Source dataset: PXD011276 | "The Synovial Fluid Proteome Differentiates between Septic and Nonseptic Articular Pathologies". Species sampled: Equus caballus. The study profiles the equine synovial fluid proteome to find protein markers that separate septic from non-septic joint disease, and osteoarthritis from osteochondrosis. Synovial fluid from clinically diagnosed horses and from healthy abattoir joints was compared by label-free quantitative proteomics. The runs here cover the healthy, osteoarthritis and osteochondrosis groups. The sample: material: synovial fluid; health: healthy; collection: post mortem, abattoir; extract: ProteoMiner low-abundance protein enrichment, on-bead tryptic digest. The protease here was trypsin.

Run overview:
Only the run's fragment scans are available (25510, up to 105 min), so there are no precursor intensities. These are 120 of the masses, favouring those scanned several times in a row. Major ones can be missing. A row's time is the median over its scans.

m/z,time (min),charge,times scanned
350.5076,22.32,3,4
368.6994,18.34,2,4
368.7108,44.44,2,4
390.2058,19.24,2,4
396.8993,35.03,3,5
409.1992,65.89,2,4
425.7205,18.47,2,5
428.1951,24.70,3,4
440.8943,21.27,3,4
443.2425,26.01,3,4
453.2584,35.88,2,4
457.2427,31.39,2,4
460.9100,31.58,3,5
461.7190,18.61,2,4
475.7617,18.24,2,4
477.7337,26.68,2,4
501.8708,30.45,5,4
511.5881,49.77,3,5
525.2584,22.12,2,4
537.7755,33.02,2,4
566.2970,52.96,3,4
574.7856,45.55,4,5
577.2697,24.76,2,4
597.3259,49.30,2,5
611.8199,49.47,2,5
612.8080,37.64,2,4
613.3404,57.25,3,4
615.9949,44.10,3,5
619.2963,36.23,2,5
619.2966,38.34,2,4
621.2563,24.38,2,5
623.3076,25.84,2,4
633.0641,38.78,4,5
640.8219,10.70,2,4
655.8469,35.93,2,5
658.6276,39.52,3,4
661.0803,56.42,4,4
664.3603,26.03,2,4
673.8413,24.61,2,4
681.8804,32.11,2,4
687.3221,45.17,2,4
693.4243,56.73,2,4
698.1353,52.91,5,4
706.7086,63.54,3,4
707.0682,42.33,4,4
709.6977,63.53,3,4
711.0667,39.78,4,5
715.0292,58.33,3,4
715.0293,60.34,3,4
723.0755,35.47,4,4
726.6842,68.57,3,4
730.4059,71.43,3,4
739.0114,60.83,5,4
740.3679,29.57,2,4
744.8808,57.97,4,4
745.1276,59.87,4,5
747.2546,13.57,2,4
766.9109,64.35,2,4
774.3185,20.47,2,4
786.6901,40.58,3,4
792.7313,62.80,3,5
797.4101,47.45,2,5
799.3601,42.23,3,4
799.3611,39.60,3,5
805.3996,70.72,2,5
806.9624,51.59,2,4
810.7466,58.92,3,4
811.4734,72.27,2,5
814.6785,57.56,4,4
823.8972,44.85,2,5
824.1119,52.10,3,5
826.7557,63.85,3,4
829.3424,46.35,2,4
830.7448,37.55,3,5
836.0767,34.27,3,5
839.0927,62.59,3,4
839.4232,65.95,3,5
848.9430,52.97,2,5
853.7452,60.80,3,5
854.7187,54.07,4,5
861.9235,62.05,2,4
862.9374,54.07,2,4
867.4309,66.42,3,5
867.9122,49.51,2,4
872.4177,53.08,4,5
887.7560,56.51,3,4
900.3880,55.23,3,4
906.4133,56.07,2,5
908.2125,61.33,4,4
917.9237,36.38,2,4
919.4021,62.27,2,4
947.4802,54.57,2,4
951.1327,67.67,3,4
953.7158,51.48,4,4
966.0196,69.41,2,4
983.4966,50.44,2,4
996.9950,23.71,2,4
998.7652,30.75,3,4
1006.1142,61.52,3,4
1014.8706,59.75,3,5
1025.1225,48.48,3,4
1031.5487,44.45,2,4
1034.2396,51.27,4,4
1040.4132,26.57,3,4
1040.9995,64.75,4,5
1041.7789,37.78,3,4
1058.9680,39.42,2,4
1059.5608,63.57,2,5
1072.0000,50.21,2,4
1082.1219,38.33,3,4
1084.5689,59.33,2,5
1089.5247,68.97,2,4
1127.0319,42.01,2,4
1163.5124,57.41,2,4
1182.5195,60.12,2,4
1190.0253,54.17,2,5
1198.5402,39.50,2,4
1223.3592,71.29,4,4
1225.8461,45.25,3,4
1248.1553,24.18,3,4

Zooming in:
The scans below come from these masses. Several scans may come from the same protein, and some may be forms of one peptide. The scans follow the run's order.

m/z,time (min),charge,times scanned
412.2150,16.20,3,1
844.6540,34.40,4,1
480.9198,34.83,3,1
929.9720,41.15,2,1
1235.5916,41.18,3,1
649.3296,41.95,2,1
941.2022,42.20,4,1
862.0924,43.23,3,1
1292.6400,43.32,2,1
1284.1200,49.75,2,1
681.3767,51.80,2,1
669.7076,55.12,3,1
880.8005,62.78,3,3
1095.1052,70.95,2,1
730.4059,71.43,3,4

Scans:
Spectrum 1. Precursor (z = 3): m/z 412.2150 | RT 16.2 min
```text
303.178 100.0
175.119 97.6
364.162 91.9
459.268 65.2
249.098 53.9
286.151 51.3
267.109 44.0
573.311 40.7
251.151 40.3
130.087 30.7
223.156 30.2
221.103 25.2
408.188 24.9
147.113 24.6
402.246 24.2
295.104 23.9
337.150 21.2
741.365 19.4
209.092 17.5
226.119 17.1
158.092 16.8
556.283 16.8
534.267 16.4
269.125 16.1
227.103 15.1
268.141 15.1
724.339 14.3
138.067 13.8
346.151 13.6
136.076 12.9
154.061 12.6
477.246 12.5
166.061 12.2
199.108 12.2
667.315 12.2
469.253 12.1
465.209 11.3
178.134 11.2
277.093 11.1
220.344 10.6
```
Sequence: PEHLGQNGVQR - 99%
Protein: Complement C3 (C3, A0A9L0RG95)
Annotation:
175.119,y1
303.178,y2
402.246,y3
459.268,y4
573.311,y5
227.103,b2
364.162,b3
477.246,b4
534.267,b5
158.092,y1-NH3
286.151,y2-NH3
556.283,y5-NH3
741.365,y7-NH3
209.092,b2-H2O
346.151,b3-H2O
199.108,a2
223.156,internal HL-CO
249.098,internal EH-H2O
251.151,internal HL
267.109,internal EH

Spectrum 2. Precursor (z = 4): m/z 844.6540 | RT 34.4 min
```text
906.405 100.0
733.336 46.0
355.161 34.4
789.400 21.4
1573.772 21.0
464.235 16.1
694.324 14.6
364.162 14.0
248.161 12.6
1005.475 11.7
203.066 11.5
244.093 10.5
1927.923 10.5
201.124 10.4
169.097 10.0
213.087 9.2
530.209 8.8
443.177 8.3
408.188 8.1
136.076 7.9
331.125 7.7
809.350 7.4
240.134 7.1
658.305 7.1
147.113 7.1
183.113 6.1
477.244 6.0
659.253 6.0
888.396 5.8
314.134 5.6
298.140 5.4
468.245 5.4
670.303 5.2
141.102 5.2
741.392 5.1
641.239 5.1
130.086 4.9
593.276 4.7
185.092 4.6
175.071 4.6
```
Sequence: PEHLGQNGVQREEVPAADLSDQVPDTESETK - 90%
Protein: Complement C3 (C3, A0A9L0RG95)
Annotation:
147.113,y1
248.161,y2
464.235,y4
593.276,y5
694.324,y6
809.350,y7
906.405,y8
1005.475,y9
364.162,b3
477.244,b4
1573.772,b14
1927.923,b18
130.086,y1-NH3
888.396,y8-H2O
141.102,internal PA-CO
169.097,internal PA
175.071,internal SD-CO
183.113,internal LS-H2O
185.092,internal PD-CO
201.124,internal LS
203.066,internal SD
213.087,internal PD
240.134,internal PAA
244.093,internal DQ
314.134,internal PDT
331.125,internal SDQ
355.161,internal PAAD
443.177,internal PDTE
468.245,internal PAADL
530.209,internal PDTES
659.253,internal PDTESE

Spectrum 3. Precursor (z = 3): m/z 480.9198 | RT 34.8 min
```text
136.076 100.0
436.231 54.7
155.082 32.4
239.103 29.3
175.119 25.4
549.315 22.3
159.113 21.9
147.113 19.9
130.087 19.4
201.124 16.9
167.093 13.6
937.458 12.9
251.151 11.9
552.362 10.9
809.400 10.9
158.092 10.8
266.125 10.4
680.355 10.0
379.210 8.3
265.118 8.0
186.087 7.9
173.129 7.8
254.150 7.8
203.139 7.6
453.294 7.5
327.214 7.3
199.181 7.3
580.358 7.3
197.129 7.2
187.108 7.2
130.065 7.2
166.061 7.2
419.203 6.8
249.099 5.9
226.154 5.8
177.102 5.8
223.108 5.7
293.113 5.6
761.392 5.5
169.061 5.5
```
Sequence: GPVIHQEMIGGFR - 99%
Protein: Complement C3 (C3, A0A9L0RG95)
Annotation:
175.119,y1
379.210,y3
436.231,y4
549.315,y5
680.355,y6
809.400,y7
937.458,y8
155.082,b2
254.150,b3
761.392,b7
158.092,y1-NH3
419.203,y4-NH3
226.154,a3

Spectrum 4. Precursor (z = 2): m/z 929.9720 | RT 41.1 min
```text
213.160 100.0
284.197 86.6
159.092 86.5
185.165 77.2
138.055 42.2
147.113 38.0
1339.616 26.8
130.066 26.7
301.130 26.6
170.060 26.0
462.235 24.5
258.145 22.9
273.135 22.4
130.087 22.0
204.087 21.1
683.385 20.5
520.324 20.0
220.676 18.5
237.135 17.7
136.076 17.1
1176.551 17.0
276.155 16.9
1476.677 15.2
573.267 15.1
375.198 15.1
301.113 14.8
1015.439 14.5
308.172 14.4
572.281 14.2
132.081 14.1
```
Sequence: VIAVHYLDQTEQWEK - 99%
Protein: Complement C3 (C3, A0A9L0RG95)
Annotation:
147.113,y1
276.155,y2
462.235,y3
1176.551,y9
1339.616,y10
1476.677,y11
213.160,b2
284.197,b3
520.324,b5
683.385,b6
130.087,y1-NH3
258.145,y2-H2O
572.281,y4-H2O
573.267,y4-NH3
185.165,a2
237.135,internal VH
273.135,internal HY-CO
301.130,internal HY
308.172,internal AVH
136.076,Imm-Y
159.092,Imm-W

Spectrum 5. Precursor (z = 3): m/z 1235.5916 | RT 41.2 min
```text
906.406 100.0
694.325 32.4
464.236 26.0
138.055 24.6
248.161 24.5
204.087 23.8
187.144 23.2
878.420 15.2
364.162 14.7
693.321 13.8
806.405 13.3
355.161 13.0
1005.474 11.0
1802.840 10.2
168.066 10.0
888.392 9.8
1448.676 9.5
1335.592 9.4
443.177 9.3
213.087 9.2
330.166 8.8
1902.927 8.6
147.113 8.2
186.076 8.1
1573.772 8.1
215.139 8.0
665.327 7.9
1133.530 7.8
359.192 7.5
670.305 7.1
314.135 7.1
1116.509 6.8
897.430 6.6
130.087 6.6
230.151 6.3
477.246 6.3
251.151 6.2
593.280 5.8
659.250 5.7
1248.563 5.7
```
Against scan 2, the neutral mass is about 329.17 Da heavier. The peaks in common include that scan's y1, y2, y4, y5, y6, y8 and y9. Shifted by that mass: scan 2's b3 to 693.321 (b6 here), b4 to 806.405 (b7 here), b14 to 1902.927 (b17 here).
Sequence: TLDPEHLGQNGVQREEVPAADLSDQVPDTESETK - 90%
Protein: Complement C3 (C3, A0A9L0RG95)
Annotation:
147.113,y1
248.161,y2
464.236,y4
593.280,y5
694.325,y6
906.406,y8
1005.474,y9
1133.530,y10
1248.563,y11
1335.592,y12
1448.676,y13
1802.840,y17
215.139,b2
330.166,b3
693.321,b6
806.405,b7
1902.927,b17
130.087,y1-NH3
230.151,y2-H2O
359.192,y3-H2O
888.392,y8-H2O
1116.509,y10-NH3
187.144,a2
665.327,a6
213.087,internal DP
251.151,internal HL
314.135,internal PDT
355.161,internal PAAD
364.162,internal PEH
443.177,internal PDTE
477.246,internal PEHL
659.250,internal PDTESE

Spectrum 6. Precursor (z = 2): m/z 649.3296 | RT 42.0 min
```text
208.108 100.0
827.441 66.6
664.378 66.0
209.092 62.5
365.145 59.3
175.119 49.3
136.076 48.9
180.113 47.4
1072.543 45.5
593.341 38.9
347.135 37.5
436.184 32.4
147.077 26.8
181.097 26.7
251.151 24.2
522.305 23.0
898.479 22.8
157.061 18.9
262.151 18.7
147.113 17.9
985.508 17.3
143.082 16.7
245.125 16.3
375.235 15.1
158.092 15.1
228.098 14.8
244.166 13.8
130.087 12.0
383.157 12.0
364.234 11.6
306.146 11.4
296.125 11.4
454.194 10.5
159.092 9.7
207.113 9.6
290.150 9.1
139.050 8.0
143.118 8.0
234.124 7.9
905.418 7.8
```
Sequence: QPSSAYAAFLSR - 99%
Protein: Complement C3 (C3, A0A9L0RG95)
Annotation:
175.119,y1
262.151,y2
375.235,y3
522.305,y4
593.341,y5
664.378,y6
827.441,y7
898.479,y8
985.508,y9
1072.543,y10
158.092,y1-NH3
245.125,y2-NH3
208.108,b2-H2O
209.092,b2-NH3
296.125,b3-NH3
383.157,b4-NH3
454.194,b5-NH3
905.418,b9-H2O
143.082,internal AA
290.150,internal AAF
306.146,internal AYA
136.076,Imm-Y

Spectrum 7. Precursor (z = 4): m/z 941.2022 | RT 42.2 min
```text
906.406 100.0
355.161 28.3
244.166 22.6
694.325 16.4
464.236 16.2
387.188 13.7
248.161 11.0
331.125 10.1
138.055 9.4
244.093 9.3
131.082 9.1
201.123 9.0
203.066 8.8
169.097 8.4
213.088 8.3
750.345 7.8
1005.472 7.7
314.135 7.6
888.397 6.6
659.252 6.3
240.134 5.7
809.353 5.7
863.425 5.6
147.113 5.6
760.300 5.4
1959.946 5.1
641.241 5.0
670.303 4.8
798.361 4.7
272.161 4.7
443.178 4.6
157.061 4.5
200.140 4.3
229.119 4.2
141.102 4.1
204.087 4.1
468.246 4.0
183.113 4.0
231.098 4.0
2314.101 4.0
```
Sequence: (cam)-TLDPEHLGQNGVQREEVPAADLSDQVPDTESETK - 40%
Protein: Complement C3 (C3, A0A9L0RG95), if the peptide is right
Annotation:
147.113,y1
248.161,y2
464.236,y4
694.325,y6
809.353,y7
906.406,y8
1005.472,y9
272.161,b2
387.188,b3
750.345,b6
863.425,b7
1959.946,b17
2314.101,b21
888.397,y8-H2O
131.082,a1
244.166,a2
141.102,internal PA-CO
169.097,internal PA
183.113,internal LS-H2O
201.123,internal LS
203.066,internal SD
213.088,internal DP
229.119,internal LD
231.098,internal TE
240.134,internal PAA
244.093,internal DQ
314.135,internal PDT
331.125,internal SDQ
355.161,internal PAAD
443.178,internal PDTE
468.246,internal PAADL
659.252,internal PDTESE

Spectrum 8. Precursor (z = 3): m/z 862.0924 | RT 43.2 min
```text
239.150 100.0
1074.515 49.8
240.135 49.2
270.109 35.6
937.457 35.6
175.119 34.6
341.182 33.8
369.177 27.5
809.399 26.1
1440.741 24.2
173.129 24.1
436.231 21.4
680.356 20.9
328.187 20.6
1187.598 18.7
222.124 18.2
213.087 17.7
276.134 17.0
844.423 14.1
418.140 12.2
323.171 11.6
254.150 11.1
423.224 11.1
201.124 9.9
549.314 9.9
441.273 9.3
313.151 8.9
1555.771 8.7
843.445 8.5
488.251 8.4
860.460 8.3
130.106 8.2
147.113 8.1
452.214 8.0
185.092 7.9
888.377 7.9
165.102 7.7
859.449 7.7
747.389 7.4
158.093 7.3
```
Against scan 3, the neutral mass is about 1143.52 Da heavier. Recurring here: scan 3's y1, y4, y5, y6, y7 and y8.
Sequence: QKPDGVFQEDGPVIHQEMIGGFR - 90%
Protein: Complement C3 (C3, A0A9L0RG95)
Annotation:
175.119,y1
436.231,y4
549.314,y5
680.356,y6
809.399,y7
937.457,y8
1074.515,y9
1187.598,y10
1440.741,y13
1555.771,y14
158.093,y1-NH3
239.150,b2-H2O
240.135,b2-NH3
452.214,b4-NH3
185.092,internal PD-CO
213.087,internal PD
254.150,internal GPV
270.109,internal PDG
276.134,internal FQ
341.182,internal KPD
369.177,internal PDGV

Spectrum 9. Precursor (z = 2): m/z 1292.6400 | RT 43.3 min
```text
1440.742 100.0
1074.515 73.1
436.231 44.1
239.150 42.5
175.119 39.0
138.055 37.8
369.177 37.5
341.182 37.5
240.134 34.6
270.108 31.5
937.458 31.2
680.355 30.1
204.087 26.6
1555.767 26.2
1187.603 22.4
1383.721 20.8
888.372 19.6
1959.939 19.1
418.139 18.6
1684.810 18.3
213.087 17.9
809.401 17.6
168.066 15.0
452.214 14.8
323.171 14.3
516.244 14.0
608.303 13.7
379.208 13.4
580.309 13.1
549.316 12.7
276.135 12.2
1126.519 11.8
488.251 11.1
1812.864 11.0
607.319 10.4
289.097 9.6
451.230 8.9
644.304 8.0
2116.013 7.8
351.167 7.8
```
Same neutral mass as scan 8, at another charge and at about the same time. Shared peaks include that scan's y5, y6, y7, y8, y9, y10, y13 and y14.
Sequence: QKPDGVFQEDGPVIHQEMIGGFR - 99%
Protein: Complement C3 (C3, A0A9L0RG95)
Annotation:
175.119,y1
379.208,y3
436.231,y4
549.316,y5
680.355,y6
809.401,y7
937.458,y8
1074.515,y9
1187.603,y10
1383.721,y12
1440.742,y13
1555.767,y14
1684.810,y15
1812.864,y16
1959.939,y17
2116.013,y19
239.150,b2-H2O
240.134,b2-NH3
451.230,b4-H2O
452.214,b4-NH3
607.319,b6-H2O
608.303,b6-NH3
1126.519,b10-H2O
213.087,internal PD
270.108,internal PDG
276.135,internal FQ
341.182,internal KPD
369.177,internal PDGV
516.244,internal PDGVF
644.304,internal PDGVFQ

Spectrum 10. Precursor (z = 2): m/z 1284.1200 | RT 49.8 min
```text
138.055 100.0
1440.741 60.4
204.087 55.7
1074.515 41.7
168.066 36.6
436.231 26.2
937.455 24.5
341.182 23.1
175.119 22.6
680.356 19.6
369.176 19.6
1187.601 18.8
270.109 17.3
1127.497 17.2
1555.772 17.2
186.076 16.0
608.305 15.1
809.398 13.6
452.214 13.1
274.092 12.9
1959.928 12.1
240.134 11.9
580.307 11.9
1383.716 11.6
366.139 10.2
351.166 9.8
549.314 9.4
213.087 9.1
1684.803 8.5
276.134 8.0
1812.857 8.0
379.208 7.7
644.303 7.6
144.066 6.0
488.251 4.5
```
Against scan 8, this peptide measures about 17.03 Da lighter. Shared peaks include that scan's y5, y6, y7, y8, y9, y10, y13 and y14.
Sequence: (pyro)-QKPDGVFQEDGPVIHQEMIGGFR - 99%
Protein: Complement C3 (C3, A0A9L0RG95)
Annotation:
175.119,y1
379.208,y3
436.231,y4
549.314,y5
680.356,y6
809.398,y7
937.455,y8
1074.515,y9
1187.601,y10
1383.716,y12
1440.741,y13
1555.772,y14
1684.803,y15
1812.857,y16
1959.928,y17
240.134,b2
452.214,b4
608.305,b6
1127.497,b10
580.307,a6
213.087,internal PD
270.109,internal PDG
276.134,internal FQ
341.182,internal KPD
369.176,internal PDGV
644.303,internal PDGVFQ

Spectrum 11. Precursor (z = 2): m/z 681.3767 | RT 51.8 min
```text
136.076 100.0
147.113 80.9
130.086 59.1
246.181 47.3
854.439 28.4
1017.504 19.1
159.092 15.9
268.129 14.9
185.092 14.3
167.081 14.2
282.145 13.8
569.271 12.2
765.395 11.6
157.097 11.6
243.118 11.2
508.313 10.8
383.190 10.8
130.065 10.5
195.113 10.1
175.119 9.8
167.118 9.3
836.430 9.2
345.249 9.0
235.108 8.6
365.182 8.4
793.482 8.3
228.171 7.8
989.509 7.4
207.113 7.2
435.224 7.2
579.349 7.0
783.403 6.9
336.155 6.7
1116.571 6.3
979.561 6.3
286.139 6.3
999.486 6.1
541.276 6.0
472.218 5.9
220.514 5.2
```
Sequence: PPSTWLTAYVVK - 99%
Protein: Complement C3 (C3, A0A9L0RG95)
Annotation:
147.113,y1
246.181,y2
345.249,y3
508.313,y4
579.349,y5
793.482,y7
979.561,y8
195.113,b2
282.145,b3
383.190,b4
569.271,b5
783.403,b7
854.439,b8
1017.504,b9
1116.571,b10
130.086,y1-NH3
228.171,y2-H2O
365.182,b4-H2O
765.395,b7-H2O
836.430,b8-H2O
999.486,b9-H2O
167.118,a2
541.276,a5
989.509,a9
157.097,internal PS-CO
167.081,internal PS-H2O
185.092,internal PS
207.113,internal AY-CO
235.108,internal AY
268.129,internal PST-H2O
286.139,internal PST
336.155,internal TAY
435.224,internal TAYV
472.218,internal PSTW
136.076,Imm-Y
159.092,Imm-W

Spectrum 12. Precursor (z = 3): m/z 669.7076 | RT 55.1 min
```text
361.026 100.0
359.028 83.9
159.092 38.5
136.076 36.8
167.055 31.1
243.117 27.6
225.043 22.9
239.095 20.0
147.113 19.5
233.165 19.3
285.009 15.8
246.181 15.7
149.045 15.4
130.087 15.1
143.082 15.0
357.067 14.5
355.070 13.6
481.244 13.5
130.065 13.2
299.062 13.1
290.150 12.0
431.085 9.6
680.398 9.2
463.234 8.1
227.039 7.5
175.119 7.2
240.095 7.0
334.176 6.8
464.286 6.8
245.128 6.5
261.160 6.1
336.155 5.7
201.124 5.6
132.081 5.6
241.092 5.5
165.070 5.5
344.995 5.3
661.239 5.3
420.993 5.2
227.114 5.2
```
Sequence: AAFLSRPPSTWLTAYVVK - 75%
Protein: Complement C3 (C3, A0A9L0RG95), if the peptide is right
Annotation:
147.113,y1
246.181,y2
680.398,y6
143.082,b2
290.150,b3
130.087,y1-NH3
334.176,internal AYV
336.155,internal TAY
136.076,Imm-Y
159.092,Imm-W

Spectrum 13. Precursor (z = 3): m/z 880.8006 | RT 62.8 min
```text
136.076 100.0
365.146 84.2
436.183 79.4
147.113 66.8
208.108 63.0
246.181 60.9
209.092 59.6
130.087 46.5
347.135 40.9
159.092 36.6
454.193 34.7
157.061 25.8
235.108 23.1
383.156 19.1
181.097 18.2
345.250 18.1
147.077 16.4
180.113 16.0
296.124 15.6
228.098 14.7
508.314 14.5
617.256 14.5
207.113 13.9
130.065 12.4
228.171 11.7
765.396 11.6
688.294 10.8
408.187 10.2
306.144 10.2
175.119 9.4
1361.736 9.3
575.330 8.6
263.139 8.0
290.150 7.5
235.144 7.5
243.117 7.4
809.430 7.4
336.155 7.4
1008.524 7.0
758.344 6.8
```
Against scan 11, the neutral mass is about 1278.64 Da heavier. Shared peaks include that scan's y1, y2, y3 and y4.
Sequence: QPSSAYAAFLSRPPSTWLTAYVVK - 60%
Protein: Complement C3 (C3, A0A9L0RG95), if the peptide is right
Annotation:
147.113,y1
246.181,y2
345.250,y3
508.314,y4
1361.736,y12
130.087,y1-NH3
228.171,y2-H2O
208.108,b2-H2O
209.092,b2-NH3
296.124,b3-NH3
383.156,b4-NH3
454.193,b5-NH3
617.256,b6-NH3
688.294,b7-NH3
758.344,b8-H2O
207.113,internal AY-CO
235.108,internal AY
235.144,internal YV-CO
263.139,internal YV
290.150,internal AAF
306.144,internal AYA
336.155,internal TAY
136.076,Imm-Y
159.092,Imm-W

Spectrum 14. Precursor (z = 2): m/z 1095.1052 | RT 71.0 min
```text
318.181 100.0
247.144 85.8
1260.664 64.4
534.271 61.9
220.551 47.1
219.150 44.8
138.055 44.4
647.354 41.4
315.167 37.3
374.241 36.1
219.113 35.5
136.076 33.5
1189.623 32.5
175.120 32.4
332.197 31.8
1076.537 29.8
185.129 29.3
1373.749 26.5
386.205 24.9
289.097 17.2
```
Sequence: VFALASNLIAIDSQVLC(cam)GAVK - 90%
Protein: Complement C3 (C3, A0A9L0RG95)
Annotation:
374.241,y4
534.271,y5
647.354,y6
1076.537,y10
1189.623,y11
1260.664,y12
1373.749,y13
247.144,b2
318.181,b3
219.150,a2
185.129,internal AL
219.113,internal FA
289.097,internal C(cam)GA
315.167,internal SNL
332.197,internal FAL
386.205,internal LASN

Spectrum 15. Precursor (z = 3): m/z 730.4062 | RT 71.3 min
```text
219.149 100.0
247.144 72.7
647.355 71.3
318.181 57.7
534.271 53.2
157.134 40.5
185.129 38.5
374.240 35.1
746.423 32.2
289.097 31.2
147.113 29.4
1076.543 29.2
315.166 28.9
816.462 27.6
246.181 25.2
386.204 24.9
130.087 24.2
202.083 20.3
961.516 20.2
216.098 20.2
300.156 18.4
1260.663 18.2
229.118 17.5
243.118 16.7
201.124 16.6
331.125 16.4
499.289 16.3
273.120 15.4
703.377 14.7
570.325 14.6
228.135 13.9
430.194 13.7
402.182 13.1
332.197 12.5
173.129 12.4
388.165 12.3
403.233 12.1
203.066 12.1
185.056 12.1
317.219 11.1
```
The same neutral mass as scan 14, at another charge and at about the same time. The peaks in common include scan 14's b2, b3, y4, y5, y6, y10 and y12.
Sequence: VFALASNLIAIDSQVLC(cam)GAVK - 99%
Protein: Complement C3 (C3, A0A9L0RG95)
Annotation:
147.113,y1
246.181,y2
317.219,y3
374.240,y4
534.271,y5
647.355,y6
746.423,y7
961.516,y9
1076.543,y10
1260.663,y12
247.144,b2
318.181,b3
703.377,b7
816.462,b8
130.087,y1-NH3
219.149,a2
157.134,internal AL-CO
185.056,internal DS-H2O
185.129,internal AL
201.124,internal ID-CO
202.083,internal SN
203.066,internal DS
216.098,internal SQ
228.135,internal NL
229.118,internal ID
273.120,internal ASN
289.097,internal C(cam)GA
300.156,internal AID
315.166,internal SNL
331.125,internal DSQ
332.197,internal FAL
386.204,internal LASN
388.165,internal C(cam)GAV
402.182,internal LC(cam)GA
403.233,internal FALA
430.194,internal DSQV

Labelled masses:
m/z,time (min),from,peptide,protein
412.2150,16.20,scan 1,PEHLGQNGVQR,Complement C3 (A0A9L0RG95)
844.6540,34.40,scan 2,PEHLGQNGVQREEVPAADLSDQVPDTESETK,Complement C3 (A0A9L0RG95)
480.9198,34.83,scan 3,GPVIHQEMIGGFR,Complement C3 (A0A9L0RG95)
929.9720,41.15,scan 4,VIAVHYLDQTEQWEK,Complement C3 (A0A9L0RG95)
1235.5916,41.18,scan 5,TLDPEHLGQNGVQREEVPAADLSDQVPDTESETK,Complement C3 (A0A9L0RG95)
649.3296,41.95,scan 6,QPSSAYAAFLSR,Complement C3 (A0A9L0RG95)
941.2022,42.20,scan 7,(cam)-TLDPEHLGQNGVQREEVPAADLSDQVPDTESETK (only a guess),"Complement C3 (A0A9L0RG95), if the peptide is right"
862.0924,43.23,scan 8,QKPDGVFQEDGPVIHQEMIGGFR,Complement C3 (A0A9L0RG95)
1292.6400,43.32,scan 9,QKPDGVFQEDGPVIHQEMIGGFR,Complement C3 (A0A9L0RG95)
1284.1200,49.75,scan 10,(pyro)-QKPDGVFQEDGPVIHQEMIGGFR,Complement C3 (A0A9L0RG95)
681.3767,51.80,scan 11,PPSTWLTAYVVK,Complement C3 (A0A9L0RG95)
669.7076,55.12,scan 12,AAFLSRPPSTWLTAYVVK (uncertain),"Complement C3 (A0A9L0RG95), if the peptide is right"
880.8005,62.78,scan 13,QPSSAYAAFLSRPPSTWLTAYVVK (uncertain),"Complement C3 (A0A9L0RG95), if the peptide is right"
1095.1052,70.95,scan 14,VFALASNLIAIDSQVLC(cam)GAVK,Complement C3 (A0A9L0RG95)
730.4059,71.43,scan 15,VFALASNLIAIDSQVLC(cam)GAVK,Complement C3 (A0A9L0RG95)

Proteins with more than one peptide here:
- Scans 1, 2, 3, 4, 5, 6, 8, 9, 10, 11, 14 and 15: 9 peptides of Complement C3 (C3, A0A9L0RG95). These scans cover residues 1019-1052, 1095-1109, 1134-1178 and 1185-1207 of its 1736 residues. Scans 7, 12 and 13 may belong here too.